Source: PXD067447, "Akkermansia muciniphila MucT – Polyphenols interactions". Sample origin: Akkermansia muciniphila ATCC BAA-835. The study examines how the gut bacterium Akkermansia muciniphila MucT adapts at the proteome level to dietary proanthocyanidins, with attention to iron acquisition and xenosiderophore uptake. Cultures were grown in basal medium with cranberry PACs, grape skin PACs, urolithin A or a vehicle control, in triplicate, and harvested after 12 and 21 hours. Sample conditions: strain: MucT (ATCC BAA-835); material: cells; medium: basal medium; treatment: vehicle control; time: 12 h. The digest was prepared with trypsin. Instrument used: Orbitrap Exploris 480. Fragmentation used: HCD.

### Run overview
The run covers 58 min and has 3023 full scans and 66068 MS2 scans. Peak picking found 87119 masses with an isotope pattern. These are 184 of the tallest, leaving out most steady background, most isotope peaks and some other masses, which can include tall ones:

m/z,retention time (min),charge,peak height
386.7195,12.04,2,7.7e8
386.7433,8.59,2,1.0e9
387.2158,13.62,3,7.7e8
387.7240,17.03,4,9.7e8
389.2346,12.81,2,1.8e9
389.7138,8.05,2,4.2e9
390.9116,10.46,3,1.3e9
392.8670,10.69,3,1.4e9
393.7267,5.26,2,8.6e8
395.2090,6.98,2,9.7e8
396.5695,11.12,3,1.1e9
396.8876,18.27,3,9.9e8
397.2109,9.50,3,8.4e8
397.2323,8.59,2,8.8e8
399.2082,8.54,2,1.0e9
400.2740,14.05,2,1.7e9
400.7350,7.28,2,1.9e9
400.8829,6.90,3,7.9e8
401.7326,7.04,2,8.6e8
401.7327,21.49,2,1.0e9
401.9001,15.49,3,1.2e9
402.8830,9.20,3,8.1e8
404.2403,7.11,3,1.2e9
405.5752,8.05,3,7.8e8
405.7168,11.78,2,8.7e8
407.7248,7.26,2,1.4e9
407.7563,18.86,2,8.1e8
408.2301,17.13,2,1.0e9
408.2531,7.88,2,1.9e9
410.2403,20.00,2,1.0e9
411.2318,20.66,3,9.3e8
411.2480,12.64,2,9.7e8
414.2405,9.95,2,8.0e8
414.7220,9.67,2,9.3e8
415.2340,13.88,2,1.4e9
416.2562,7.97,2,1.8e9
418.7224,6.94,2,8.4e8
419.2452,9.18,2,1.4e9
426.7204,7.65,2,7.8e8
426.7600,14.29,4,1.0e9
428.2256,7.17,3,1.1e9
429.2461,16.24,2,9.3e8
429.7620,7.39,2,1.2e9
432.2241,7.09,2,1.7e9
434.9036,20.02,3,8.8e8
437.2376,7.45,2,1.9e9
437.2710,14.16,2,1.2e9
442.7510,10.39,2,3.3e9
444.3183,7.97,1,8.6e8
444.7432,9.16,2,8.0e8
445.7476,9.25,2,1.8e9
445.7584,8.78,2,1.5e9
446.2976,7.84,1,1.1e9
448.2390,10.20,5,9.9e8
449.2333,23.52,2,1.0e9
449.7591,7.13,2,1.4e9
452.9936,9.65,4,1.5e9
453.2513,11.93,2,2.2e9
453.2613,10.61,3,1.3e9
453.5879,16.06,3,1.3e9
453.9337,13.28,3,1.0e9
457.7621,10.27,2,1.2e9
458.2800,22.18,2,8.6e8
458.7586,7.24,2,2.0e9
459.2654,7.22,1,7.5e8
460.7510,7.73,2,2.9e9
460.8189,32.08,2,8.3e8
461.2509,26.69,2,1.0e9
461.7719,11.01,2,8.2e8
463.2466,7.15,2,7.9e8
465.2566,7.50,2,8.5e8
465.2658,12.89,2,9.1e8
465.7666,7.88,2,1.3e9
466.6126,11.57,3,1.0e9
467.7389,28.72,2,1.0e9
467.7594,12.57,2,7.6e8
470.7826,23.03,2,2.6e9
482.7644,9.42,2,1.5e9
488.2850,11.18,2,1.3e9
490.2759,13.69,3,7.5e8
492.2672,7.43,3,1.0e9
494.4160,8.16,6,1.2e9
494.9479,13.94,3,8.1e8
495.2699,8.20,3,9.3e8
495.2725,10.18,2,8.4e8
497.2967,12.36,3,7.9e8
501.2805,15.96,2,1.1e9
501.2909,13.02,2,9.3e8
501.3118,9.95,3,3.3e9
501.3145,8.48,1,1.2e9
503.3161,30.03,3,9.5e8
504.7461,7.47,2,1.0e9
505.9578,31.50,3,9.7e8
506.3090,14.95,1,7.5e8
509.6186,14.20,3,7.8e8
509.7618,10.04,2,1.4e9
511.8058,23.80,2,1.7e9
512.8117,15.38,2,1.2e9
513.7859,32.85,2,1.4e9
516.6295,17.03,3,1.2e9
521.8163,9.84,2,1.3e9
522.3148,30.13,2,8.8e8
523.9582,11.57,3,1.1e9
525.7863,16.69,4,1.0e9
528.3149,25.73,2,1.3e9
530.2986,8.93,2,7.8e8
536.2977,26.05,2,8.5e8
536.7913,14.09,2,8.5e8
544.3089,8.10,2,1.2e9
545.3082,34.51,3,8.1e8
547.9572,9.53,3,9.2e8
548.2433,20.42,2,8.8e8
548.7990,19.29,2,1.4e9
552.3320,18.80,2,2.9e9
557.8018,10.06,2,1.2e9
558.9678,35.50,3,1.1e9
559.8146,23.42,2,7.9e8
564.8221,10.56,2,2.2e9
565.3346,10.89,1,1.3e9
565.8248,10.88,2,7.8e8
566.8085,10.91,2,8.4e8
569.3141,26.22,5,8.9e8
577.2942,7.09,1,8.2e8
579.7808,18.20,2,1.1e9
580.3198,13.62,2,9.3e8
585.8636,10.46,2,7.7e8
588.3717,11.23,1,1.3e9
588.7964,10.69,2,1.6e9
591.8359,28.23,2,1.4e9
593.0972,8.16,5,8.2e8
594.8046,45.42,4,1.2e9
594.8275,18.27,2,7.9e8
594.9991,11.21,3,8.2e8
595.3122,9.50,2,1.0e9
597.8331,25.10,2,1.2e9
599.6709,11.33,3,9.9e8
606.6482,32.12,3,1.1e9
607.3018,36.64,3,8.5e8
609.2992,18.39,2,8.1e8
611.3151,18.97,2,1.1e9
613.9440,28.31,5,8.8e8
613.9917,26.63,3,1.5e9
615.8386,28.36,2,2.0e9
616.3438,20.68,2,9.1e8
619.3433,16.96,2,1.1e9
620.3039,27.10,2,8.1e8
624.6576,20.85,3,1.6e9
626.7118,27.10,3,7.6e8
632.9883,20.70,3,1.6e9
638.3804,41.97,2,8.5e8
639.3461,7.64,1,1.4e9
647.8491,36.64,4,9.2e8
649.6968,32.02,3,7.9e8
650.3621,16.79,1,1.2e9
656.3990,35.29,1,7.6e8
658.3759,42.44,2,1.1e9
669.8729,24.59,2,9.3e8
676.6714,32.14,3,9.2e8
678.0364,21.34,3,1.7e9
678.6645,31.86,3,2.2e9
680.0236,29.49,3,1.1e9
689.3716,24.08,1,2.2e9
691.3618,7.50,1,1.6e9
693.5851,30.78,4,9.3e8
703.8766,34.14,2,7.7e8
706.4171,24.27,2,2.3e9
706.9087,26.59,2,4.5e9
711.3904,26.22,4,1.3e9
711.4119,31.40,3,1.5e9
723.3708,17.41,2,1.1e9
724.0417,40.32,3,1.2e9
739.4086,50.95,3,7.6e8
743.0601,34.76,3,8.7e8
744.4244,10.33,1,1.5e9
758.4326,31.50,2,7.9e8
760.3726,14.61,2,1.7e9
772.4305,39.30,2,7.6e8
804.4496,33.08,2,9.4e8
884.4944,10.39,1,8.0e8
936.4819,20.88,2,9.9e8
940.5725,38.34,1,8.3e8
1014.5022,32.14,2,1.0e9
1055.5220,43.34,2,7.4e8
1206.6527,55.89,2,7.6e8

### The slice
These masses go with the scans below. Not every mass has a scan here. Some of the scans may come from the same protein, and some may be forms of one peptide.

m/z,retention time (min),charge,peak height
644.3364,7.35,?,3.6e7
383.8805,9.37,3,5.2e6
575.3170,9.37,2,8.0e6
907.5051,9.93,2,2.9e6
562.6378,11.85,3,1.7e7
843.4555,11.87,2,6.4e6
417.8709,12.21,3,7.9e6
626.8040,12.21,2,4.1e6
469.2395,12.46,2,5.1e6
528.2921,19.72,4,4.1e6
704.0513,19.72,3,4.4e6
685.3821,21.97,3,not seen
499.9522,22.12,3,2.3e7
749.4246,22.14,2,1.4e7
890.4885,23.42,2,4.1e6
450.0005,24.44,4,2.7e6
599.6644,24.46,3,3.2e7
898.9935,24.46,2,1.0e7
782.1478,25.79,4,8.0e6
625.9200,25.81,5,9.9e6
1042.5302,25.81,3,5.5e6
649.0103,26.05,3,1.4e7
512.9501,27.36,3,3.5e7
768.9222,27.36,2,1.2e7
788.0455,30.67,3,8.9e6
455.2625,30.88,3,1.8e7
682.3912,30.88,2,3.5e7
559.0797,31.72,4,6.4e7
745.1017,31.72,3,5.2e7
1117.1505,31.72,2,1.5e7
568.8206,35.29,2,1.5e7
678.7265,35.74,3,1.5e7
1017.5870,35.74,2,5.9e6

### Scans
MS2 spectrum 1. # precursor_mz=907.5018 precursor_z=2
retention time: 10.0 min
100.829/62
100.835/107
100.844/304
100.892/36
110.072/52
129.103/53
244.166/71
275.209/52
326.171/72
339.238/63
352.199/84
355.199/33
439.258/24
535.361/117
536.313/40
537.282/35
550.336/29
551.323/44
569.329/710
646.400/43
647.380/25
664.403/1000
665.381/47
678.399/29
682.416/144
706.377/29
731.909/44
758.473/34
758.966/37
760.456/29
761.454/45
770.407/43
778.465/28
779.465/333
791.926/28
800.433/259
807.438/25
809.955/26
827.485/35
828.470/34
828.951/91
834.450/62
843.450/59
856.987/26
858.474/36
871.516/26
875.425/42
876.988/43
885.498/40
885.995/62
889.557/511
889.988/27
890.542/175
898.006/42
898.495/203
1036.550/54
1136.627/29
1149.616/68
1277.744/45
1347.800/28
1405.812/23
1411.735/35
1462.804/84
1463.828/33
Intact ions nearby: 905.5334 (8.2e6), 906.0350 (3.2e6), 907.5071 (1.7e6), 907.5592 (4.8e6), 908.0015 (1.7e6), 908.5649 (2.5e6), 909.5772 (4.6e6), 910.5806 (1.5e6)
Assignments: 800.433 (y13²⁺) | 898.495 (parent-H2O²⁺) | 1462.804 (y12) | 352.199 (b3) | 1149.616 (y9) | 834.450 (b14²⁺) | 1036.550 (y8) | 129.103 (y1-H2O) | 110.072 (immonium H) | 275.209 (y2) | 665.381 (b6) | 1277.744 (y10) | 731.909 (y12²⁺) | 770.407 (b13²⁺) | 537.282 (b5) | 1411.735 (b12) | 706.377 (b12²⁺) | 760.456 (b7-H2O) | 550.336 (y4) | 678.399 (y5) | 1136.627 (b10) | 791.926 (y13-NH3²⁺) | 778.465 (b7) | 856.987 (y14²⁺) | 647.380 (b6-H2O) | 807.438 (y6) | 1405.812 (y11)
Assignment: TLHGQKLTQEQFQKK
P(correct): 99%

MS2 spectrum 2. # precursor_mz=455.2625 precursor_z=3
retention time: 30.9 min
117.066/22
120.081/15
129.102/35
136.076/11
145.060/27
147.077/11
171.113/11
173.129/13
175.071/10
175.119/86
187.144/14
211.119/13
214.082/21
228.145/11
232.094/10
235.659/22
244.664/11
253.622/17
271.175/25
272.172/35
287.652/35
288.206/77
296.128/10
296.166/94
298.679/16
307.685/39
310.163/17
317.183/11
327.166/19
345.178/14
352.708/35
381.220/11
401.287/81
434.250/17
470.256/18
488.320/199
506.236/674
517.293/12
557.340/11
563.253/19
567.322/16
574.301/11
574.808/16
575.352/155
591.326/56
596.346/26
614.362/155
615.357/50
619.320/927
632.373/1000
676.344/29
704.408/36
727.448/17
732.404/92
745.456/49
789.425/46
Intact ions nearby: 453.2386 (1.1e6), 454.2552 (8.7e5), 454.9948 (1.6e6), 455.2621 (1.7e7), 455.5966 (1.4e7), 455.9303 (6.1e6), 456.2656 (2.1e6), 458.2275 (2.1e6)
Assignments: 632.373 (y6) | 619.320 (b5) | 506.236 (b4) | 488.320 (y4) | 614.362 (y6-H2O) | 575.352 (y5) | 732.404 (b6) | 175.119 (y1) | 401.287 (y3) | 288.206 (y2) | 591.326 (a5) | 745.456 (y7) | 789.425 (b7) | 307.685 (y6-H2O²⁺) | 704.408 (a6) | 145.060 (internal-GS) | 271.175 (y2-NH3) | 235.659 (y4-H2O²⁺) | 117.066 (internal-GS-CO) | 214.082 (internal-GSS-H2O) | 310.163 (b5²⁺) | 253.622 (b4²⁺) | 727.448 (y7-H2O) | 345.178 (internal-IGSS) | 211.119 (b2-NH3) | 136.076 (immonium Y) | 244.664 (y4²⁺) | 171.113 (internal-IG) | 228.145 (b2) | 147.077 (internal-SS-CO) | 557.340 (y5-H2O) | 232.094 (internal-GSS) | 175.071 (internal-SS)
Assignment: ARYDLIGSSLLR
P(correct): 99%

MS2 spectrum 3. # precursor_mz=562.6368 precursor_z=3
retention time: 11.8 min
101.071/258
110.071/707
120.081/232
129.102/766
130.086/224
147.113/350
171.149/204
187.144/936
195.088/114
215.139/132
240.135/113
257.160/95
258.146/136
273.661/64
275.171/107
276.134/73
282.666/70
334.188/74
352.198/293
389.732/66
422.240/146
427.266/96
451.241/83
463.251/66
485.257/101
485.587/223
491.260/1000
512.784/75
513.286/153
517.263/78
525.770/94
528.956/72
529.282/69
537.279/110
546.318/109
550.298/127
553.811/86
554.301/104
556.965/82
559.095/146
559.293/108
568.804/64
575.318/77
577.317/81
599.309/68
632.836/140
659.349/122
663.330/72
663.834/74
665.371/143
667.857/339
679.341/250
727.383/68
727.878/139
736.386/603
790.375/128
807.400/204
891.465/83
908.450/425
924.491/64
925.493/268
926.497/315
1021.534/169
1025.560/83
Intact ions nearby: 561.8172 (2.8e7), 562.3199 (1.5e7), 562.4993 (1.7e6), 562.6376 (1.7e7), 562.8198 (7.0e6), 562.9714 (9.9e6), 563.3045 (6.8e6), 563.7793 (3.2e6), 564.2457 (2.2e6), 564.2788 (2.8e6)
Against scan 1, the neutral mass is about 128.10 Da lighter. The peaks in common include scan 1's b3, b5 and b6. Shifted by that mass: that scan's y2 to 147.113 (y1 here), y4 to 422.240 (y3 here), y5 to 550.298 (y4 here), y6 to 679.341 (y5 here), y8 to 908.450 (y7 here).
Assignments: 491.260 (y12³⁺) | 187.144 (a2) | 129.102 (y1-H2O) | 110.071 (immonium H) | 736.386 (y12²⁺) | 908.450 (y7) | 147.113 (y1) | 667.857 (y11²⁺) | 352.198 (b3) | 101.071 (immonium Q) | 679.341 (y5) | 120.081 (immonium F) | 130.086 (y1-NH3) | 807.400 (y6) | 1021.534 (y8) | 422.240 (y3) | 665.371 (b6) | 632.836 (b11²⁺) | 727.878 (y12-NH3²⁺) | 258.146 (y2-NH3) | 215.139 (b2) | 790.375 (y6-NH3) | 550.298 (y4) | 659.349 (y11-NH3²⁺) | 195.088 (internal-HG) | 537.279 (b5) | 275.171 (y2) | 427.266 (internal-GQKL) | 257.160 (y2-H2O) | 451.241 (internal-HGQK) | 556.965 (parent-NH3³⁺) | 575.318 (y9²⁺) | 334.188 (b3-H2O) | 276.134 (internal-QF) | 528.956 (y13³⁺) | 727.383 (y12-H2O²⁺) | 389.732 (b7²⁺) | 568.804 (b10²⁺)
Assignment: TLHGQKLTQEQFQK
P(correct): 99%

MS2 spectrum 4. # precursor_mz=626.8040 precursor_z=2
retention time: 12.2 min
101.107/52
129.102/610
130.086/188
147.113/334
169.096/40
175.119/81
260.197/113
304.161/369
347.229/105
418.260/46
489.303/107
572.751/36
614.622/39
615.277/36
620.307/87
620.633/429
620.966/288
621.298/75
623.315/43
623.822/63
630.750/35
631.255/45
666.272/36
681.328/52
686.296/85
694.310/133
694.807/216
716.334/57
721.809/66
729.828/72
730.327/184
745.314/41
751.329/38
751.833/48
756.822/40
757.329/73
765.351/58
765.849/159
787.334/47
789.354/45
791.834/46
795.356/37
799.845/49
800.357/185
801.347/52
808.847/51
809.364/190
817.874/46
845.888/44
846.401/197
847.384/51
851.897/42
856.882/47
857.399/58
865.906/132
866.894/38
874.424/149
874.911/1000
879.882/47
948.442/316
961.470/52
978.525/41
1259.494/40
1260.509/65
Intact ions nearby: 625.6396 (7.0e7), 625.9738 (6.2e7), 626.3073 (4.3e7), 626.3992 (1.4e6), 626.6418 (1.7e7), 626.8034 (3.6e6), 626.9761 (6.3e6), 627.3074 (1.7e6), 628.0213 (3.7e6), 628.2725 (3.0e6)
Assignments: no ion series assigned
Assignment: unidentified

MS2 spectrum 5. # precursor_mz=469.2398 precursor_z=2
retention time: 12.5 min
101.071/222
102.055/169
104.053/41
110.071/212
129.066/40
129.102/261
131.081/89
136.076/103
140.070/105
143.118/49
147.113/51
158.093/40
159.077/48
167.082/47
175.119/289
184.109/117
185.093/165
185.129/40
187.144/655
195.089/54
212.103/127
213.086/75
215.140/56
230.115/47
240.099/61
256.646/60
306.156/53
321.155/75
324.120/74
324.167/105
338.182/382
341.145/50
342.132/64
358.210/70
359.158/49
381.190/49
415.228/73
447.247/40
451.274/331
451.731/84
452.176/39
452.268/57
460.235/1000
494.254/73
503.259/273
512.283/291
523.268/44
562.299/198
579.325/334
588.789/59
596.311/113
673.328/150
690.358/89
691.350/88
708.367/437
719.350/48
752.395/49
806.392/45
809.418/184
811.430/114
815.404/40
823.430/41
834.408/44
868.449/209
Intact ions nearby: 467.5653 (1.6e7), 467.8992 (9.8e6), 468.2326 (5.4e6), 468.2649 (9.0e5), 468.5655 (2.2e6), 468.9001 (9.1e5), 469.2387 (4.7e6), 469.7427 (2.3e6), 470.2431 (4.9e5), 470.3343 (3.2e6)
Assignments: 460.235 (parent-H2O²⁺) | 708.367 (y5) | 338.182 (y2) | 579.325 (y4) | 175.119 (y1) | 101.071 (a1) | 562.299 (y4-NH3) | 809.418 (y6) | 102.055 (immonium E) | 212.103 (b2-H2O) | 136.076 (immonium Y) | 690.358 (y5-H2O) | 691.350 (y5-NH3) | 321.155 (y2-NH3) | 213.086 (b2-NH3) | 342.132 (b3-NH3) | 341.145 (b3-H2O) | 359.158 (b3) | 230.115 (b2) | 158.093 (y1-NH3)
Assignment: QTEQLYR
P(correct): 99%
Another precursor seems to contribute: TISVHGPTTPGPNK, 3+, precursor 469.25. Ions: 147.113 (y1) | 215.140 (b2) | 358.210 (y3) | 415.228 (y4) | 512.283 (y5) | 811.430 (y8) | 868.449 (y9)

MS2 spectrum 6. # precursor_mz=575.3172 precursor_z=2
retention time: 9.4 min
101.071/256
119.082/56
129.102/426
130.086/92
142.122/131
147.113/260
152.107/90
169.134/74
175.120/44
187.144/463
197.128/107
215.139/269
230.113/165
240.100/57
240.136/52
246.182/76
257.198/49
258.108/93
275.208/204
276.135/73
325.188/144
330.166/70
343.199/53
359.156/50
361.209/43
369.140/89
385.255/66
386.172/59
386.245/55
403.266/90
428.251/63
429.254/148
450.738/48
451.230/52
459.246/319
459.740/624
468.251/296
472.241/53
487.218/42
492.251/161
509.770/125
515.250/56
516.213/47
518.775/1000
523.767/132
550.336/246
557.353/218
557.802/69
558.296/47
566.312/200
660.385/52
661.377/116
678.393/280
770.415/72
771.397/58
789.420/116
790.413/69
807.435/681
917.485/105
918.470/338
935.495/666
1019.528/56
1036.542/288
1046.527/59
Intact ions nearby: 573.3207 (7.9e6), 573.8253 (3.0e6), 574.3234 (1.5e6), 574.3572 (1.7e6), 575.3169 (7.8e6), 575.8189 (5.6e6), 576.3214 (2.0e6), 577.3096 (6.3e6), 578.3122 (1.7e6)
Compared with scan 1, the neutral mass is about 664.37 Da lighter. The peaks in common include that scan's y2, y4, y5, y6 and y8. Moved by the same mass, divided by the ion's charge: that scan's y13²⁺ to 468.251 (y7²⁺ here).
Assignments: 518.775 (y8²⁺) | 807.435 (y6) | 935.495 (y7) | 459.740 (y7-NH3²⁺) | 187.144 (a2) | 129.102 (y1-H2O) | 918.470 (y7-NH3) | 459.246 (y7-H2O²⁺) | 468.251 (y7²⁺) | 1036.542 (y8) | 678.393 (y5) | 215.139 (b2) | 147.113 (y1) | 101.071 (immonium Q) | 550.336 (y4) | 275.208 (y2) | 566.312 (parent-H2O²⁺) | 230.113 (internal-TQ) | 325.188 (b3-H2O) | 509.770 (y8-H2O²⁺) | 789.420 (y6-H2O) | 197.128 (b2-H2O) | 917.485 (y7-H2O) | 258.108 (internal-QE) | 130.086 (y1-NH3) | 403.266 (y3) | 276.135 (internal-QF) | 790.413 (y6-NH3) | 385.255 (y3-H2O) | 240.100 (internal-QE-H2O) | 472.241 (b4) | 343.199 (b3) | 359.156 (internal-TQE) | 257.198 (y2-H2O) | 487.218 (internal-TQEQ)
Assignment: LTQEQFQKK
P(correct): 99%

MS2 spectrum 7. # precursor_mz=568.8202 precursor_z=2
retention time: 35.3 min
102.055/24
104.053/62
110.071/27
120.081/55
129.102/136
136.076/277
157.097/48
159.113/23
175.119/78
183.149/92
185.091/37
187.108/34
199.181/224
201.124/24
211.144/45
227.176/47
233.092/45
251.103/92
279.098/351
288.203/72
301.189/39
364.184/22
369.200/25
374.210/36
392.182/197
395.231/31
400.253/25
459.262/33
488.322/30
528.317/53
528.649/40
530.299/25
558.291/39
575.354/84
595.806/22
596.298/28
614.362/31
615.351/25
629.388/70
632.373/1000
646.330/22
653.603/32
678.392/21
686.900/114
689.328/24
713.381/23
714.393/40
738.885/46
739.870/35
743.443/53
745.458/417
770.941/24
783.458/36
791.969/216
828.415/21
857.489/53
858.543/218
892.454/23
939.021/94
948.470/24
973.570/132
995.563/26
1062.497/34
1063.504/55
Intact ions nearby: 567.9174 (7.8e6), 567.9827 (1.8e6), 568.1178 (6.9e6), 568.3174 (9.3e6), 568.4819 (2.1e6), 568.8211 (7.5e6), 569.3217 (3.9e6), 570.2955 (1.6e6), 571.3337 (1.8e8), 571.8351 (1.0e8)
Relative to scan 2, the neutral mass is about 227.14 Da lighter. Recurring here: that scan's y1, y2, y4, y5, y6 and y7. Moved by the same mass: scan 2's b4 to 279.098 (b2 here), b5 to 392.182 (b3 here).
Assignments: 632.373 (y6) | 745.458 (y7) | 279.098 (b2) | 136.076 (immonium Y) | 199.181 (internal-LI-CO) | 858.543 (y8) | 392.182 (b3) | 973.570 (y9) | 251.103 (a2) | 575.354 (y5) | 175.119 (y1) | 288.203 (y2) | 227.176 (internal-LI) | 614.362 (y6-H2O) | 488.322 (y4) | 615.351 (y6-NH3) | 201.124 (internal-SL) | 364.184 (a3)
Assignment: YDLIGSSLLR
P(correct): 99%

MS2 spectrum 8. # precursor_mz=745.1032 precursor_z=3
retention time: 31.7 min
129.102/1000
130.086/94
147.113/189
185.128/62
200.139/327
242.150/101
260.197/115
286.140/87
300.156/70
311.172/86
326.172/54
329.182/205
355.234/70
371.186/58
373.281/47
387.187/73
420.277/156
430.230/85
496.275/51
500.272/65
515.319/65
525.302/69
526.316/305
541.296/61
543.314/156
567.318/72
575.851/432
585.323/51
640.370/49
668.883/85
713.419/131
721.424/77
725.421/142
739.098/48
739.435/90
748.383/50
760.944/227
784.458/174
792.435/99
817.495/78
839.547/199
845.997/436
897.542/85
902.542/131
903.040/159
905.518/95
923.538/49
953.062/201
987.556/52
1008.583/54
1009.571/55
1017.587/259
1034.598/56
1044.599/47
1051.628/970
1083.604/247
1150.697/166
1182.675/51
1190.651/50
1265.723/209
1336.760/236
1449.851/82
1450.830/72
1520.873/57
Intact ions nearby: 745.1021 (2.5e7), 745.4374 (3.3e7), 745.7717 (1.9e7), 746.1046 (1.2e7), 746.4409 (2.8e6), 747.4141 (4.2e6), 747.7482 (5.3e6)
Assignments: 129.102 (y1-H2O) | 1051.628 (y9) | 845.997 (y16²⁺) | 575.851 (y10²⁺) | 200.139 (b2) | 526.316 (y9²⁺) | 1017.587 (y19²⁺) | 1083.604 (b11) | 1336.760 (y12) | 760.944 (y14²⁺) | 1265.723 (y11) | 329.182 (b3) | 953.062 (y18²⁺) | 839.547 (y7) | 147.113 (y1) | 784.458 (b8) | 1150.697 (y10) | 903.040 (y17²⁺ isotope) | 420.277 (y7²⁺) | 543.314 (b5) | 725.421 (y13²⁺) | 902.542 (y17²⁺) | 713.419 (b7) | 260.197 (y2) | 242.150 (internal-GLA) | 130.086 (y1-NH3) | 739.435 (parent-H2O³⁺ isotope) | 286.140 (internal-ADV) | 311.172 (b3-H2O) | 430.230 (b4) | 897.542 (b9) | 668.883 (y12²⁺) | 1449.851 (y13) | 721.424 (y20³⁺) | 355.234 (internal-LGLA) | 300.156 (internal-LAD) | 525.302 (b5-H2O) | 515.319 (a5) | 185.128 (internal-LA) | 1520.873 (y14) | 1034.598 (y9-NH3) | 1008.583 (y19-H2O²⁺) | 987.556 (b19²⁺) | 1182.675 (b12) | 640.370 (b13²⁺) | 739.098 (parent-H2O³⁺) | 373.281 (y3)
Assignment: AKETLGLALADVPDNRPVLLK
P(correct): 99%

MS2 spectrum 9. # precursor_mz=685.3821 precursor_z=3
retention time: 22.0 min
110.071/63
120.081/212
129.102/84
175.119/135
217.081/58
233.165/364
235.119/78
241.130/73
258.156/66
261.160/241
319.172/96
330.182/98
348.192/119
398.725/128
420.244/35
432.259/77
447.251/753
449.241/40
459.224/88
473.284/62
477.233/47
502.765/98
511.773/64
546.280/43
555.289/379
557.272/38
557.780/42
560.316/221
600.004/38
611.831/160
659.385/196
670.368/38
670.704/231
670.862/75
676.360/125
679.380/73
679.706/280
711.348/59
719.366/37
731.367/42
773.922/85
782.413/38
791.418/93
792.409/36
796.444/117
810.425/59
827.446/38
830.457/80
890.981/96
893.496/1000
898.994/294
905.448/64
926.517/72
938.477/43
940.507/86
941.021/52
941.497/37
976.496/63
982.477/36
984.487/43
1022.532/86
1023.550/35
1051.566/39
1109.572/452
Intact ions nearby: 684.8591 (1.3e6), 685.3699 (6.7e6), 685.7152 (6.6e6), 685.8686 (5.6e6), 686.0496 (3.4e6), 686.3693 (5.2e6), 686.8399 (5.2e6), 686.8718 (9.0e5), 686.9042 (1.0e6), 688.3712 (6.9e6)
Assignments: 898.994 (y15²⁺) | 679.706 (parent-NH3³⁺) | 120.081 (immonium F) | 175.119 (y1) | 890.981 (b15²⁺) | 791.418 (b13²⁺) | 940.507 (b16²⁺) | 773.922 (y13²⁺) | 830.457 (y14²⁺) | 241.130 (b2-NH3) | 679.380 (parent-H2O³⁺) | 258.156 (b2) | 110.071 (immonium H) | 473.284 (y4) | 984.487 (y8-NH3) | 731.367 (y6) | 782.413 (b13-H2O²⁺) | 420.244 (b7²⁺)
Assignment: TRHIFLATLNREEAQVR
P(correct): 99%
Another precursor seems to contribute: FLSEPHVQISGR, 2+, precursor 685.37. Ions: 261.160 (b2) | 319.172 (y3) | 348.192 (b3) | 432.259 (y4) | 477.233 (b4) | 560.316 (y5) | 659.385 (y6) | 711.348 (b6) | 796.444 (y7) | 893.496 (y8) | 938.477 (b8) | 1022.532 (y9) | 1109.572 (y10)

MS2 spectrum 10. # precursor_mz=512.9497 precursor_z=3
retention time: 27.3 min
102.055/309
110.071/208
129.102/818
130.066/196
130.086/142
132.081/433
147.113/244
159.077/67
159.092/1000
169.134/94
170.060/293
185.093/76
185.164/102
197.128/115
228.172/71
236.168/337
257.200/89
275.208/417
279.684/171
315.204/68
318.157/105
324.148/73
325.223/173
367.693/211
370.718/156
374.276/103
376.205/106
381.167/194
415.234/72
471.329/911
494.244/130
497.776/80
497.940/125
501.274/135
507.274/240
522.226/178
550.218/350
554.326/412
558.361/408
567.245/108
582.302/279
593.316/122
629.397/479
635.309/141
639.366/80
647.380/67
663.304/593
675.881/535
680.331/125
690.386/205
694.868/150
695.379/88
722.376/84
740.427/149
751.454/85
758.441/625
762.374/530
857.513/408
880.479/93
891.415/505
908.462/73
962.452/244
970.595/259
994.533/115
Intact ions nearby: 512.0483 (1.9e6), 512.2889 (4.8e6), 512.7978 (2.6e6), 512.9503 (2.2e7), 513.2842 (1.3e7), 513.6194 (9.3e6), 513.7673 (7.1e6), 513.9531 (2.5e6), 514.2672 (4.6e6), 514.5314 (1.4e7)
Assignments: 159.092 (immonium W) | 471.329 (y4) | 129.102 (y1-H2O) | 758.441 (y7) | 675.881 (y12²⁺) | 629.397 (y6) | 275.208 (y2) | 554.326 (y10²⁺) | 857.513 (y8) | 558.361 (y5) | 236.168 (y4²⁺) | 102.055 (immonium E) | 970.595 (y9) | 147.113 (y1) | 507.274 (parent-NH3³⁺) | 110.071 (immonium H) | 381.167 (internal-GWH) | 325.223 (internal-PVK) | 279.684 (y5²⁺) | 370.718 (y7-H2O²⁺) | 740.427 (y7-H2O) | 130.086 (y1-NH3) | 680.331 (b5) | 197.128 (internal-PV) | 567.245 (b4) | 374.276 (y3) | 169.134 (internal-PV-CO) | 257.200 (y2-H2O) | 185.093 (internal-SP) | 324.148 (internal-WH) | 228.172 (internal-VK) | 315.204 (y6²⁺) | 159.077 (internal-AS)
Assignment: WGWHLVEASPVKK
P(correct): 75%
Not ruled out: WGWHIVEASPVKK, probability 20%

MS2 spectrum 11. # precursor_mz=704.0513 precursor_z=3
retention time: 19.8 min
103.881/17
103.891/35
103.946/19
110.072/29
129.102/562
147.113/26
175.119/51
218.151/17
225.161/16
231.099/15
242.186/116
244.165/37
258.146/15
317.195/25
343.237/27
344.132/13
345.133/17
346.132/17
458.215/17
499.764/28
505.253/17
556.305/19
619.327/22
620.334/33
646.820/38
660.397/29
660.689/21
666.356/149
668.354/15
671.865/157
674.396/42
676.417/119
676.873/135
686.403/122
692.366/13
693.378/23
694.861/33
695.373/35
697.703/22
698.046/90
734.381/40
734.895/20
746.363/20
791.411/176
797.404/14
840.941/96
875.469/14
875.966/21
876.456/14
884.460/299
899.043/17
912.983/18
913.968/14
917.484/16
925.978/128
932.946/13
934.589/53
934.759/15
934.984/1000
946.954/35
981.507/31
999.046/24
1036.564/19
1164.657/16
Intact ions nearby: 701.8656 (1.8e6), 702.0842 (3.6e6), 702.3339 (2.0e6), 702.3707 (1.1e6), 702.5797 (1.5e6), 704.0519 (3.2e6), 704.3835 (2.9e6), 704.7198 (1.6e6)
Assignments: 934.984 (y17²⁺) | 884.460 (y16²⁺) | 791.411 (y14²⁺) | 666.356 (y18³⁺) | 676.873 (y12²⁺) | 925.978 (y17-H2O²⁺) | 242.186 (b2) | 840.941 (y15²⁺) | 698.046 (parent-H2O³⁺) | 175.119 (y1) | 734.381 (y13²⁺) | 620.334 (y11²⁺) | 499.764 (y9²⁺) | 343.237 (b3) | 317.195 (y3) | 999.046 (y18²⁺) | 875.966 (y16-H2O²⁺ isotope) | 556.305 (y10²⁺) | 225.161 (b2-NH3) | 668.354 (y12-NH3²⁺) | 875.469 (y16-H2O²⁺)
Assignment: LKTSVNDLQLPNRNAEAAR
P(correct): 99%

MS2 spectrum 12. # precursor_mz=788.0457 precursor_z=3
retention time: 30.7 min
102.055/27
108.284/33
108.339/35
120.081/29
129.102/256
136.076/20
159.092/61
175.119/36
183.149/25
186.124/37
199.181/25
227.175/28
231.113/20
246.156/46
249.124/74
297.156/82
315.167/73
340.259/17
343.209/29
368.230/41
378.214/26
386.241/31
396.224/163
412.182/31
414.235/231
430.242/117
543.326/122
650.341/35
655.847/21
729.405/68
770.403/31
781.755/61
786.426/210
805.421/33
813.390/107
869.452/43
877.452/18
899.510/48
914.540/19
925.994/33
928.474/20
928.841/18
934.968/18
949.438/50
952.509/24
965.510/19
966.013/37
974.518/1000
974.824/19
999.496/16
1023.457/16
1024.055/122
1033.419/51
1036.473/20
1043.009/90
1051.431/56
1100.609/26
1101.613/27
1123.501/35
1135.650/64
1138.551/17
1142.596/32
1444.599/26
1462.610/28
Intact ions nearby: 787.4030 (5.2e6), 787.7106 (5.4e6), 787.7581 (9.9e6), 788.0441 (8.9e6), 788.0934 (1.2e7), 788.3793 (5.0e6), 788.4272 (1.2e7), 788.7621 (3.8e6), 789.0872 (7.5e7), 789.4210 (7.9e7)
Assignments: 786.426 (y7) | 543.326 (y5) | 430.242 (y4) | 1043.009 (y20²⁺) | 297.156 (internal-APAG) | 249.124 (a2) | 729.405 (y6) | 159.092 (immonium W) | 1051.431 (b9) | 1033.419 (b9-H2O) | 899.510 (y8) | 246.156 (y2) | 175.119 (y1) | 1142.596 (y11) | 412.182 (internal-PAGGE) | 343.209 (y3) | 120.081 (immonium F) | 1462.610 (b14) | 102.055 (a1) | 1444.599 (b14-H2O) | 655.847 (y13²⁺) | 877.452 (y17²⁺) | 934.968 (y18²⁺) | 999.496 (y19²⁺)
Assignment: EFSEDERSAPAGGELGWISPAR selected as M+1
P(correct): 99%

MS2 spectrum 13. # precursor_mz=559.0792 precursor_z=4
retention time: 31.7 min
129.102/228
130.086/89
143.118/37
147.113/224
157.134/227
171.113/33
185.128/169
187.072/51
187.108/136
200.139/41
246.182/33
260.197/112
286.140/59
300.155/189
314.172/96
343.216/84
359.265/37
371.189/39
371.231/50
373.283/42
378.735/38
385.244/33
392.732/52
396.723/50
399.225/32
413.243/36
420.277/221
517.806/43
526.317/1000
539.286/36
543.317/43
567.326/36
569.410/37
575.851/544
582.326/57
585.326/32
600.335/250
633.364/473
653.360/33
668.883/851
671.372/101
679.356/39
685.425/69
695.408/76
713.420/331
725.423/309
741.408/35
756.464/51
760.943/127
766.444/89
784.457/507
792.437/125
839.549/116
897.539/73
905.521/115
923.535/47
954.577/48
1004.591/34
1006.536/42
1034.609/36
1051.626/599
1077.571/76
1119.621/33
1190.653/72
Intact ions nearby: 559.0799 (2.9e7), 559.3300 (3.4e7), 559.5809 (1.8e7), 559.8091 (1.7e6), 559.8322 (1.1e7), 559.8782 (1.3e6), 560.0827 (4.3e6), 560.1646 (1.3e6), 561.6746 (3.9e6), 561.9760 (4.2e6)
Same neutral mass as scan 8, at another charge and at about the same time. Recurring here: that scan's y7, y7²⁺, y9, y9²⁺, y10²⁺, y12²⁺, y13²⁺ and y14²⁺.
Assignments: 526.317 (y9²⁺) | 668.883 (y12²⁺) | 1051.626 (y9) | 575.851 (y10²⁺) | 784.457 (b8) | 633.364 (y11²⁺) | 713.420 (b7) | 725.423 (y13²⁺) | 600.335 (b6) | 129.102 (y1-H2O) | 157.134 (internal-LA-CO) | 147.113 (y1) | 420.277 (y7²⁺) | 300.155 (internal-LAD) | 185.128 (internal-LA) | 760.943 (y14²⁺) | 839.549 (y7) | 260.197 (y2) | 130.086 (y1-NH3) | 766.444 (b8-H2O) | 695.408 (b7-H2O) | 897.539 (b9) | 685.425 (a7) | 286.140 (internal-ADV) | 582.326 (b6-H2O) | 392.732 (b8²⁺) | 187.072 (internal-AD) | 756.464 (a8) | 954.577 (y8) | 517.806 (y9-NH3²⁺) | 543.317 (b5) | 373.283 (y3) | 200.139 (b2) | 679.356 (internal-PDNRPV) | 143.118 (internal-LG-CO) | 1034.609 (y9-NH3) | 171.113 (internal-LG) | 385.244 (internal-TLGL) | 399.225 (internal-LADV)
Assignment: AKETLGLALADVPDNRPVLLK
P(correct): 99%

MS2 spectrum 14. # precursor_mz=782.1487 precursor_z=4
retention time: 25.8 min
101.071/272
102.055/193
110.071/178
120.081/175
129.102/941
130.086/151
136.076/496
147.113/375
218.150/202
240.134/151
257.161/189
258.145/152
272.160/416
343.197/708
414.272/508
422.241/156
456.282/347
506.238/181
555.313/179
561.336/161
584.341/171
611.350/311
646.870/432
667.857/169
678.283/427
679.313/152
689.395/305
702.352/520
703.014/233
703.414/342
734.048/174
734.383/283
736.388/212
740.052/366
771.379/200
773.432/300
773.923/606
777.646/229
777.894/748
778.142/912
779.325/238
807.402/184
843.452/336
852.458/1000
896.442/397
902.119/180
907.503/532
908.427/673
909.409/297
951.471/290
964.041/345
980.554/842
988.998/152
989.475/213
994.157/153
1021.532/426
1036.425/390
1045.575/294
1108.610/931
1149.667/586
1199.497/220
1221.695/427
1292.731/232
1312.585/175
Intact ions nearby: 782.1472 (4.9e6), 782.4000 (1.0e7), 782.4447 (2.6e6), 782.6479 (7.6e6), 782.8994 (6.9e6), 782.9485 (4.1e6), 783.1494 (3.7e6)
Compared with scan 3, the neutral mass is about 1439.68 Da heavier. Shared peaks include that scan's y1, y3, y6, y8, y11²⁺ and y12²⁺.
Assignments: 129.102 (y1-H2O) | 778.142 (parent-NH3⁴⁺ isotope) | 777.894 (parent-NH3⁴⁺) | 907.503 (y15²⁺) | 702.352 (b18³⁺) | 136.076 (immonium Y) | 678.283 (b6) | 1021.532 (y8) | 896.442 (b15²⁺) | 1036.425 (b9) | 147.113 (y1) | 740.052 (b19³⁺) | 964.041 (y16²⁺) | 843.452 (y14²⁺) | 1045.575 (y17²⁺) | 101.071 (immonium Q) | 779.325 (b7) | 777.646 (parent-H2O⁴⁺) | 1199.497 (b10) | 736.388 (y12²⁺) | 102.055 (immonium E) | 257.161 (y2-H2O) | 807.402 (y6) | 506.238 (b4) | 902.119 (b23³⁺) | 110.071 (immonium H) | 120.081 (immonium F) | 1312.585 (b11) | 667.857 (y11²⁺) | 422.241 (y3) | 258.145 (y2-NH3) | 130.086 (y1-NH3)
Assignment: SRFDGDTEQYLKTLHGQKLTQEQFQK
P(correct): 99%
Another precursor seems to contribute: SALALQKYQTALTR, 2+, precursor 782.45. Ions: 272.160 (b3) | 343.197 (b4) | 456.282 (b5) | 561.336 (y5) | 584.341 (b6) | 689.395 (y6) | 852.458 (y7) | 980.554 (y8) | 1108.610 (y9) | 1221.695 (y10) | 1292.731 (y11)

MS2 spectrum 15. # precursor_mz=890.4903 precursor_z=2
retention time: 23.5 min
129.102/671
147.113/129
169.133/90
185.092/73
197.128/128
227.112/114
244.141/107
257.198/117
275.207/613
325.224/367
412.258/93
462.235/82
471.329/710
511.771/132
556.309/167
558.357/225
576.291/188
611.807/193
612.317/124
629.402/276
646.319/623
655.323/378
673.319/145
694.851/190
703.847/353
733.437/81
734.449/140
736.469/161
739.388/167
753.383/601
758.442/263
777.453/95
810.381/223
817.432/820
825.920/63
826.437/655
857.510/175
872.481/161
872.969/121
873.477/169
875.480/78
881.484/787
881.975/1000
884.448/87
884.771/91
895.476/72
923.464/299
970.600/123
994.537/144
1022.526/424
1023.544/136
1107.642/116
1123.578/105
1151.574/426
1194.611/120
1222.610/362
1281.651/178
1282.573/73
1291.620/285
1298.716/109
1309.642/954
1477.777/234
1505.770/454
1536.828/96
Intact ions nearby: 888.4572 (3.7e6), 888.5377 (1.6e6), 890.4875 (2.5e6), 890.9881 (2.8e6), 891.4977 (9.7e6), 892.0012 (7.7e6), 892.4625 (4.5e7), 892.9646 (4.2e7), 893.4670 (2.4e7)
Assignments: 881.975 (parent-NH3²⁺) | 1309.642 (b11) | 817.432 (b14²⁺) | 881.484 (parent-H2O²⁺) | 471.329 (y4) | 129.102 (y1-H2O) | 646.319 (b11-H2O²⁺) | 275.207 (y2) | 753.383 (b13²⁺) | 1505.770 (b13) | 1151.574 (b9) | 1022.526 (b8) | 655.323 (b11²⁺) | 325.224 (internal-PVK) | 1222.610 (b10) | 703.847 (b12²⁺) | 923.464 (b7) | 1291.620 (b11-H2O) | 629.402 (y6) | 758.442 (y7) | 1477.777 (a13) | 558.357 (y5) | 810.381 (b6) | 611.807 (b10²⁺) | 694.851 (b12-H2O²⁺) | 576.291 (b9²⁺) | 1281.651 (a11) | 857.510 (y8) | 673.319 (b5) | 994.537 (a8) | 511.771 (b8²⁺) | 147.113 (y1) | 197.128 (internal-PV) | 970.600 (y9) | 1194.611 (a10) | 257.198 (y2-H2O) | 1107.642 (y10) | 227.112 (b2-NH3) | 244.141 (b2) | 1123.578 (a9) | 1536.828 (y13) | 412.258 (internal-SPVK) | 169.133 (internal-PV-CO) | 462.235 (b7²⁺) | 185.092 (internal-SP)
Assignment: SRWGWHLVEASPVKK
P(correct): 75%
Not ruled out: SRWGWHIVEASPVKK, probability 20%

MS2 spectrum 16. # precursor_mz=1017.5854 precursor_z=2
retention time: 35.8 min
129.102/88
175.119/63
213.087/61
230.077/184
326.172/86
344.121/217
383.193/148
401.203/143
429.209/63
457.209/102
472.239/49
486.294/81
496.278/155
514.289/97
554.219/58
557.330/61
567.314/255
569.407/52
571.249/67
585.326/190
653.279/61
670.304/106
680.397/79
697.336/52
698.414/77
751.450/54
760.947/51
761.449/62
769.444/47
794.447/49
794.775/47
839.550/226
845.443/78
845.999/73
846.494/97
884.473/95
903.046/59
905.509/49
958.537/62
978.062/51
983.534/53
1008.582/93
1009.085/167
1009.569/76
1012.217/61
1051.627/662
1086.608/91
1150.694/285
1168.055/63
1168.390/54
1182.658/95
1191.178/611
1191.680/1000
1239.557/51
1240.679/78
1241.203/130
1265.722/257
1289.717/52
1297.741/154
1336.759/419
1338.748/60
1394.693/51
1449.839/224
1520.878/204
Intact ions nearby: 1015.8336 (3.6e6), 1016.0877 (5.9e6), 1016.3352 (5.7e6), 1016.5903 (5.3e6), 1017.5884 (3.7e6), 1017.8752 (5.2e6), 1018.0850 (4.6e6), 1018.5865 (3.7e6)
Against scan 13, this peptide measures about 199.13 Da lighter. Shared peaks include that scan's y7, y9 and y14²⁺. Moved by the same mass: that scan's b6 to 401.203 (b4 here), b7 to 514.289 (b5 here), b8 to 585.326 (b6 here), b9 to 698.414 (b7 here).
Assignments: 1051.627 (y9) | 1336.759 (y12) | 1150.694 (y10) | 1265.722 (y11) | 567.314 (b6-H2O) | 839.550 (y7) | 1449.839 (y13) | 1520.878 (y14) | 585.326 (b6) | 230.077 (internal-DN) | 1009.085 (parent-NH3²⁺) | 496.278 (b5-H2O) | 383.193 (b4-H2O) | 401.203 (b4) | 514.289 (b5) | 846.494 (y16²⁺ isotope) | 884.473 (b9) | 1008.582 (parent-H2O²⁺) | 129.102 (y1-H2O) | 326.172 (b3-H2O) | 486.294 (a5) | 680.397 (b7-H2O) | 698.414 (b7) | 845.999 (y16²⁺) | 761.449 (y14²⁺ isotope) | 213.087 (b2-H2O) | 557.330 (a6) | 983.534 (b10) | 569.407 (y5) | 760.947 (y14²⁺) | 769.444 (b8)
Assignment: ETLGLALADVPDNRPVLLK
P(correct): 99%

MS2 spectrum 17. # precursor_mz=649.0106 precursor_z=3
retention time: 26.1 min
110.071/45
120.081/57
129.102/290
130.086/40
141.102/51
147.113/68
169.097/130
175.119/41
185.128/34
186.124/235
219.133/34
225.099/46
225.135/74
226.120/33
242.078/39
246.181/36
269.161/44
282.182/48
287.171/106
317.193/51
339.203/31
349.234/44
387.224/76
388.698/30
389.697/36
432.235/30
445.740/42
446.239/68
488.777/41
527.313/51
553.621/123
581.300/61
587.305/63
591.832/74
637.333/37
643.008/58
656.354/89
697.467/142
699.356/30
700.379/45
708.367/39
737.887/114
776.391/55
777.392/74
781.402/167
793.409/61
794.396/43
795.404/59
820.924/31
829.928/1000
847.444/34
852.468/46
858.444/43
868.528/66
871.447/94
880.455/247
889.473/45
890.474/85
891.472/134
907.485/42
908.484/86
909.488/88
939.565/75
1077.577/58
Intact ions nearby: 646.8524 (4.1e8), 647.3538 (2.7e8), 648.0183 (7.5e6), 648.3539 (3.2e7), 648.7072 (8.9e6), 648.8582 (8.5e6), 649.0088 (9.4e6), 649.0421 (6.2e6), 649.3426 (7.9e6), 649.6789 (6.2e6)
Assignments: 829.928 (y15²⁺) | 880.455 (y16²⁺) | 186.124 (b2) | 781.402 (y14²⁺) | 169.097 (b2-NH3) | 553.621 (y15³⁺) | 737.887 (y13²⁺) | 287.171 (b3) | 871.447 (y16-H2O²⁺) | 656.354 (y12²⁺) | 591.832 (y11²⁺) | 587.305 (y16³⁺) | 643.008 (parent-H2O³⁺) | 317.193 (y3) | 527.313 (y10²⁺) | 282.182 (internal-ALP) | 852.468 (y8-NH3) | 269.161 (b3-H2O) | 175.119 (y1) | 185.128 (internal-AL) | 820.924 (y15-H2O²⁺)
Assignment: GKTPSYEEALPALRDAAR
P(correct): 99%

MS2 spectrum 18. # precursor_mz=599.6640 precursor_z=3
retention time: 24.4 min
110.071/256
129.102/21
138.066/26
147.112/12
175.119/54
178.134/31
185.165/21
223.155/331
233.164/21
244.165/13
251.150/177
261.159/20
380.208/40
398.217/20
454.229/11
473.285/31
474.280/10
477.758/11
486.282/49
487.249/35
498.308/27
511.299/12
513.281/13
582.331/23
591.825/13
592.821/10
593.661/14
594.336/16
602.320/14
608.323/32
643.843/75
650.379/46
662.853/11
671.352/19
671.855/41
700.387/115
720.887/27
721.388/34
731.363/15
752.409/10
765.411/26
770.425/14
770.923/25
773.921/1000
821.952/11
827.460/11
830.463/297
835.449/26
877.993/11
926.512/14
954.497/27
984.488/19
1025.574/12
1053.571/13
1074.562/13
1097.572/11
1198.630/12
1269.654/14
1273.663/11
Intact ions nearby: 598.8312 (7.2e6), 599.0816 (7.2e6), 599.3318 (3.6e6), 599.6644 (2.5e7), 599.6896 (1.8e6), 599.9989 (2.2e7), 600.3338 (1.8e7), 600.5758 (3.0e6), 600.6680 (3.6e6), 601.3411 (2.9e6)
Relative to scan 9, this peptide measures about 257.15 Da lighter. Recurring here: that scan's y1, y4, y6, y13²⁺ and y14²⁺. Moved by the same mass, divided by the ion's charge: scan 9's b13²⁺ to 662.853 (b11²⁺ here).
Assignments: 773.921 (y13²⁺) | 223.155 (a2) | 830.463 (y14²⁺) | 110.071 (immonium H) | 251.150 (b2) | 700.387 (y12²⁺) | 643.843 (y11²⁺) | 175.119 (y1) | 380.208 (b3-H2O) | 608.323 (y10²⁺) | 473.285 (y4) | 765.411 (y13-NH3²⁺) | 582.331 (b5) | 233.164 (internal-IF-CO) | 261.159 (internal-IF) | 398.217 (b3) | 984.488 (y8-NH3) | 731.363 (y6) | 602.320 (y5) | 1269.654 (y11-NH3) | 593.661 (parent-H2O³⁺) | 513.281 (internal-LNRE) | 1198.630 (y10-NH3) | 511.299 (b4) | 662.853 (b11²⁺) | 1097.572 (y9-NH3) | 821.952 (y14-NH3²⁺)
Assignment: HIFLATLNREEAQVR
P(correct): 99%

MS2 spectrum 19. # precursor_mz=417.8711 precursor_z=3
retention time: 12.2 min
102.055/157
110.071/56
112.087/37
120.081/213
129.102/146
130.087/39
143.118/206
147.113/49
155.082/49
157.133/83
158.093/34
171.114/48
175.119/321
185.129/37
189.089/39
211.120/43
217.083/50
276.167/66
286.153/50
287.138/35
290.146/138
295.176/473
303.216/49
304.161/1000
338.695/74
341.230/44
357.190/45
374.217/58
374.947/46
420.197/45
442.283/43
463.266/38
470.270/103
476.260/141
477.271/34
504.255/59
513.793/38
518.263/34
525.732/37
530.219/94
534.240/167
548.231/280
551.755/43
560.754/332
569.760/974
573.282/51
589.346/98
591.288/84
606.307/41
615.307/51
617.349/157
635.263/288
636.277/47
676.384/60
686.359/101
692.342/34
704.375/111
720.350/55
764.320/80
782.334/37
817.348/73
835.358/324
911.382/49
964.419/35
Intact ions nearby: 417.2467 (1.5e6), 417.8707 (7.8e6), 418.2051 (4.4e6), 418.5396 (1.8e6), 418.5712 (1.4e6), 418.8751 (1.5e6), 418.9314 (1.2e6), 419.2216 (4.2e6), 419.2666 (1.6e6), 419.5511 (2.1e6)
Assignments: 304.161 (y2) | 569.760 (y9²⁺) | 560.754 (y9-H2O²⁺) | 175.119 (y1) | 635.263 (y5) | 548.231 (y4) | 120.081 (immonium F) | 534.240 (y8²⁺) | 102.055 (immonium E) | 617.349 (b5) | 704.375 (b6) | 470.270 (b4) | 686.359 (b6-H2O) | 589.346 (a5) | 530.219 (y4-H2O) | 157.133 (a2) | 764.320 (y6-H2O) | 504.255 (internal-AREF) | 217.083 (internal-SE) | 286.153 (y2-H2O) | 911.382 (y7) | 357.190 (internal-ARE) | 341.230 (b3) | 189.089 (internal-SE-CO) | 112.087 (immonium R-NH3) | 782.334 (y6) | 525.732 (y8-NH3²⁺) | 185.129 (b2) | 287.138 (y2-NH3) | 158.093 (y1-NH3)
Assignment: LAREFSEDER
P(correct): 99%

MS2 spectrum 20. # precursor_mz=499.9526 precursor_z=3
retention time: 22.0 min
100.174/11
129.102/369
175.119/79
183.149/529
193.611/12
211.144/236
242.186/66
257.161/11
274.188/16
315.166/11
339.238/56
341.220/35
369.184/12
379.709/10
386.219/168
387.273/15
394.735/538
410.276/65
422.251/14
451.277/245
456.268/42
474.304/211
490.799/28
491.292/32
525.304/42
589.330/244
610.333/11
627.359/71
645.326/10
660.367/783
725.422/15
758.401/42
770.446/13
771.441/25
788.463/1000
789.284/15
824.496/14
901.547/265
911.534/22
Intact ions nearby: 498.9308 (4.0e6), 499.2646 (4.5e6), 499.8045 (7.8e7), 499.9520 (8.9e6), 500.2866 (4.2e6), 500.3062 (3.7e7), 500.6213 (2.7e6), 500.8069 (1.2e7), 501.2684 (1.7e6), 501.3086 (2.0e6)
Compared with scan 11, the neutral mass is about 612.30 Da lighter. The peaks in common include scan 11's b2 and y1. Moved by the same mass, divided by the ion's charge: that scan's y9²⁺ to 193.611 (y3²⁺ here).
Assignments: 386.219 (y3) | 175.119 (y1) | 627.359 (y5) | 242.186 (b2) | 758.401 (b7) | 369.184 (y3-NH3) | 193.611 (y3²⁺) | 610.333 (y5-NH3) | 379.709 (b7²⁺)
Assignment: LKTSVNDLQLPNR
P(correct): 90%

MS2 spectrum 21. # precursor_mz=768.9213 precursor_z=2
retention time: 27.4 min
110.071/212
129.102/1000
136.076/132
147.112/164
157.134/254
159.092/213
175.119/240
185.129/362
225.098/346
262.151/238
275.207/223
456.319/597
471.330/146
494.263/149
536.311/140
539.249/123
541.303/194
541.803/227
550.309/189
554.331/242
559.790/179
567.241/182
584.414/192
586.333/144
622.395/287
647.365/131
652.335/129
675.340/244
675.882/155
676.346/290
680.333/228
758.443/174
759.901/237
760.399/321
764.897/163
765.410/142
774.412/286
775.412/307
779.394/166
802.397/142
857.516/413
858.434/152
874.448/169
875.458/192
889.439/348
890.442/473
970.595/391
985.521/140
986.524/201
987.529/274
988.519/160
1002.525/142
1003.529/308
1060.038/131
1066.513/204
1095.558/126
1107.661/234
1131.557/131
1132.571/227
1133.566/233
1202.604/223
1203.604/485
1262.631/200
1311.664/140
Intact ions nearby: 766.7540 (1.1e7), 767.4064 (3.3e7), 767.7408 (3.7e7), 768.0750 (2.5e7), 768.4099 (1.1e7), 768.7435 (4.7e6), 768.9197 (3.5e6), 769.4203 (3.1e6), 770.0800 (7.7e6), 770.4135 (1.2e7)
Assignments: 129.102 (y1-H2O) | 890.442 (b7-H2O) | 857.516 (y8) | 970.595 (y9) | 760.399 (parent-NH3²⁺) | 554.331 (y10²⁺) | 759.901 (parent-H2O²⁺) | 1107.661 (y10) | 680.333 (b5) | 275.207 (y2) | 159.092 (immonium W) | 110.071 (immonium H) | 1066.513 (b9) | 1262.631 (b11) | 567.241 (b4) | 758.443 (y7) | 779.394 (b6) | 147.112 (y1) | 675.882 (y12²⁺) | 471.330 (y4) | 647.365 (y11²⁺) | 652.335 (a5) | 539.249 (a4)
Assignment: WGWHLVEASPVKK
P(correct): 75%
Not ruled out: WGWHIVEASPVKK, probability 20%
Another precursor seems to contribute: LAVMRDGNKIAELDVNAVESR, 3+, precursor 767.40. Ions: 175.119 (y1) | 185.129 (b2) | 262.151 (y2) | 675.340 (y6) | 774.412 (y7) | 889.439 (y8) | 985.521 (b9) | 1002.525 (y9) | 1202.604 (y11)

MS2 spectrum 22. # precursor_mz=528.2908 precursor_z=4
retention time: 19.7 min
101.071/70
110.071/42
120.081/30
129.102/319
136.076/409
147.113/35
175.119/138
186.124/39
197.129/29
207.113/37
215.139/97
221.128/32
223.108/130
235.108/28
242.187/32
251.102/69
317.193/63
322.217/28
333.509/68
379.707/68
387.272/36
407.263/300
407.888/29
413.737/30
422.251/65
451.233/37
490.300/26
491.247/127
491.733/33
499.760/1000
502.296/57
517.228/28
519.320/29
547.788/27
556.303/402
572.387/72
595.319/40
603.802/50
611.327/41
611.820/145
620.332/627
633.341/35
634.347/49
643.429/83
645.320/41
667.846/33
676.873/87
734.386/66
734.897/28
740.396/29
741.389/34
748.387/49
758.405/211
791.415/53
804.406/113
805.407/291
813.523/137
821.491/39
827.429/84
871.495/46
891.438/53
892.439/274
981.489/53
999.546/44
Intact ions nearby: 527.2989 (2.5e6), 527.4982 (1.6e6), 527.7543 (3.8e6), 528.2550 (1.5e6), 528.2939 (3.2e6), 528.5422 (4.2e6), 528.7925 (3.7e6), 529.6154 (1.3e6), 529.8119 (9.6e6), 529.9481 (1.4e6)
The same neutral mass as scan 11, at another charge and at about the same time. The peaks in common include that scan's y1, y3, y9²⁺, y10²⁺, y11²⁺, y12²⁺, y13²⁺ and y14²⁺.
Assignments: 499.760 (y9²⁺) | 620.332 (y11²⁺) | 556.303 (y10²⁺) | 758.405 (b7) | 611.820 (y11-NH3²⁺) | 175.119 (y1) | 491.247 (y9-NH3²⁺) | 676.873 (y12²⁺) | 101.071 (immonium Q) | 333.509 (y9³⁺) | 379.707 (b7²⁺) | 734.386 (y13²⁺) | 317.193 (y3) | 981.489 (y9-NH3) | 791.415 (y14²⁺) | 871.495 (b8) | 999.546 (b9) | 611.327 (y11-H2O²⁺) | 451.233 (y8²⁺) | 242.187 (b2) | 740.396 (b7-H2O) | 547.788 (y10-NH3²⁺)
Assignment: LKTSVNDLQLPNRNAEAAR
P(correct): 99%
Another precursor seems to contribute: YSGNMDVIR, 2+, precursor 527.75. Ions: 251.102 (b2) | 387.272 (y3) | 502.296 (y4) | 633.341 (y5) | 804.406 (y7) | 891.438 (y8)

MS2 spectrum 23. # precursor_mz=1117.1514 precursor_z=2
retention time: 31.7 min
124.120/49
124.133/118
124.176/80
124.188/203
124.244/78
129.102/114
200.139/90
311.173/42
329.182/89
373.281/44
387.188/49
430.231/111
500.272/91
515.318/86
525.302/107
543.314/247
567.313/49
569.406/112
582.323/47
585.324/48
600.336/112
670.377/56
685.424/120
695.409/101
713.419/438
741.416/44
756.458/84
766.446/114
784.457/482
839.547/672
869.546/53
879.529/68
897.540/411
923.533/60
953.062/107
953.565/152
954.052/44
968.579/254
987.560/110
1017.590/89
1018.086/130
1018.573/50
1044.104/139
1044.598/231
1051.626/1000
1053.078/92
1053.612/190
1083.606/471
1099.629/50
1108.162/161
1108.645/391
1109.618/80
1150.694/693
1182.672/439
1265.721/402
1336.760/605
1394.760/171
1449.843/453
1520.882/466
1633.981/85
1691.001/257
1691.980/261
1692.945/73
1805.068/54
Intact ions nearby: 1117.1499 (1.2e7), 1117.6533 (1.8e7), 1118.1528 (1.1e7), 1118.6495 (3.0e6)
Same neutral mass as scan 8, in a different charge state and at about the same time. The peaks in common include scan 8's y9, y10, y11, y12, y13, y14, y18²⁺ and y19²⁺.
Assignments: 1051.626 (y9) | 1150.694 (y10) | 839.547 (y7) | 1336.760 (y12) | 784.457 (b8) | 1083.606 (b11) | 1520.882 (y14) | 1449.843 (y13) | 1182.672 (b12) | 713.419 (b7) | 897.540 (b9) | 1265.721 (y11) | 1108.645 (parent-NH3²⁺) | 1691.001 (y16) | 968.579 (b10) | 543.314 (b5) | 1044.598 (b20²⁺ isotope) | 1394.760 (b14) | 953.565 (y18²⁺ isotope) | 1044.104 (b20²⁺) | 1018.086 (y19²⁺ isotope) | 685.424 (a7) | 129.102 (y1-H2O) | 766.446 (b8-H2O) | 600.336 (b6) | 569.406 (y5) | 430.231 (b4) | 987.560 (b19²⁺) | 525.302 (b5-H2O) | 953.062 (y18²⁺) | 695.409 (b7-H2O) | 200.139 (b2) | 1017.590 (y19²⁺) | 329.182 (b3) | 515.318 (a5) | 756.458 (a8) | 879.529 (b9-H2O) | 869.546 (a9) | 582.323 (b6-H2O) | 373.281 (y3) | 311.173 (b3-H2O)
Assignment: AKETLGLALADVPDNRPVLLK
P(correct): 99%

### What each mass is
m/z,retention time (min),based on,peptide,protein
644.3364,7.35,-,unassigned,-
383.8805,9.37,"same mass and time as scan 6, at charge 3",LTQEQFQKK,PpiC-type peptidyl-prolyl cis-trans isomerase (B2ULW7)
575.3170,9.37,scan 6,LTQEQFQKK,PpiC-type peptidyl-prolyl cis-trans isomerase (B2ULW7)
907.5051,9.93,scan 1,TLHGQKLTQEQFQKK,PpiC-type peptidyl-prolyl cis-trans isomerase (B2ULW7)
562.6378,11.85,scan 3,TLHGQKLTQEQFQK,PpiC-type peptidyl-prolyl cis-trans isomerase (B2ULW7)
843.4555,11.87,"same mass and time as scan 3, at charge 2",TLHGQKLTQEQFQK,PpiC-type peptidyl-prolyl cis-trans isomerase (B2ULW7)
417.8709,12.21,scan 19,LAREFSEDER,PpiC-type peptidyl-prolyl cis-trans isomerase (B2ULW7)
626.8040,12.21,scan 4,unassigned,-
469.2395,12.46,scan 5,QTEQLYR,PpiC-type peptidyl-prolyl cis-trans isomerase (B2ULW7)
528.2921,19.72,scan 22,LKTSVNDLQLPNRNAEAAR,PpiC-type peptidyl-prolyl cis-trans isomerase (B2ULW7)
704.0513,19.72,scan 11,LKTSVNDLQLPNRNAEAAR,PpiC-type peptidyl-prolyl cis-trans isomerase (B2ULW7)
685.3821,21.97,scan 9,TRHIFLATLNREEAQVR,PpiC-type peptidyl-prolyl cis-trans isomerase (B2ULW7)
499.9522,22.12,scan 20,LKTSVNDLQLPNR,PpiC-type peptidyl-prolyl cis-trans isomerase (B2ULW7)
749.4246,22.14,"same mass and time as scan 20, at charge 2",LKTSVNDLQLPNR,PpiC-type peptidyl-prolyl cis-trans isomerase (B2ULW7)
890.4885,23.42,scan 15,SRWGWHLVEASPVKK (I or L uncertain),PpiC-type peptidyl-prolyl cis-trans isomerase (B2ULW7)
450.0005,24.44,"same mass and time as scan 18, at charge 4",HIFLATLNREEAQVR,PpiC-type peptidyl-prolyl cis-trans isomerase (B2ULW7)
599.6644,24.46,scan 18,HIFLATLNREEAQVR,PpiC-type peptidyl-prolyl cis-trans isomerase (B2ULW7)
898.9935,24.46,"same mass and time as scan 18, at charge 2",HIFLATLNREEAQVR,PpiC-type peptidyl-prolyl cis-trans isomerase (B2ULW7)
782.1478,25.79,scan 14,SRFDGDTEQYLKTLHGQKLTQEQFQK,PpiC-type peptidyl-prolyl cis-trans isomerase (B2ULW7)
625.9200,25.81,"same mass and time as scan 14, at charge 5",SRFDGDTEQYLKTLHGQKLTQEQFQK,PpiC-type peptidyl-prolyl cis-trans isomerase (B2ULW7)
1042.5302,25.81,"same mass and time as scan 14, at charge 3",SRFDGDTEQYLKTLHGQKLTQEQFQK,PpiC-type peptidyl-prolyl cis-trans isomerase (B2ULW7)
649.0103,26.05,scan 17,GKTPSYEEALPALRDAAR,PpiC-type peptidyl-prolyl cis-trans isomerase (B2ULW7)
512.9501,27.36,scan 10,WGWHLVEASPVKK (I or L uncertain),PpiC-type peptidyl-prolyl cis-trans isomerase (B2ULW7)
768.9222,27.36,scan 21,WGWHLVEASPVKK (I or L uncertain),PpiC-type peptidyl-prolyl cis-trans isomerase (B2ULW7)
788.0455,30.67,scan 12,EFSEDERSAPAGGELGWISPAR selected as M+1,PpiC-type peptidyl-prolyl cis-trans isomerase (B2ULW7)
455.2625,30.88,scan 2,ARYDLIGSSLLR,PpiC-type peptidyl-prolyl cis-trans isomerase (B2ULW7)
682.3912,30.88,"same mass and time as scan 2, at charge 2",ARYDLIGSSLLR,PpiC-type peptidyl-prolyl cis-trans isomerase (B2ULW7)
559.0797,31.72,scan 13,AKETLGLALADVPDNRPVLLK,PpiC-type peptidyl-prolyl cis-trans isomerase (B2ULW7)
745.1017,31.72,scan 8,AKETLGLALADVPDNRPVLLK,PpiC-type peptidyl-prolyl cis-trans isomerase (B2ULW7)
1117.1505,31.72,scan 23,AKETLGLALADVPDNRPVLLK,PpiC-type peptidyl-prolyl cis-trans isomerase (B2ULW7)
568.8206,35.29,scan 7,YDLIGSSLLR,PpiC-type peptidyl-prolyl cis-trans isomerase (B2ULW7)
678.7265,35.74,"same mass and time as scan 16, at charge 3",ETLGLALADVPDNRPVLLK,PpiC-type peptidyl-prolyl cis-trans isomerase (B2ULW7)
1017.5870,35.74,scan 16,ETLGLALADVPDNRPVLLK,PpiC-type peptidyl-prolyl cis-trans isomerase (B2ULW7)

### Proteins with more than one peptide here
- Scans 1, 2, 3, 5, 6, 7, 8, 9, 10, 11, 12, 13, 14, 15, 16, 17, 18, 19, 20, 21, 22 and 23: 18 peptides of PpiC-type peptidyl-prolyl cis-trans isomerase (Amuc_0167, B2ULW7). These scans cover residues 105-135, 142-168, 175-181, 213-229 and 248-326 of its 357 residues.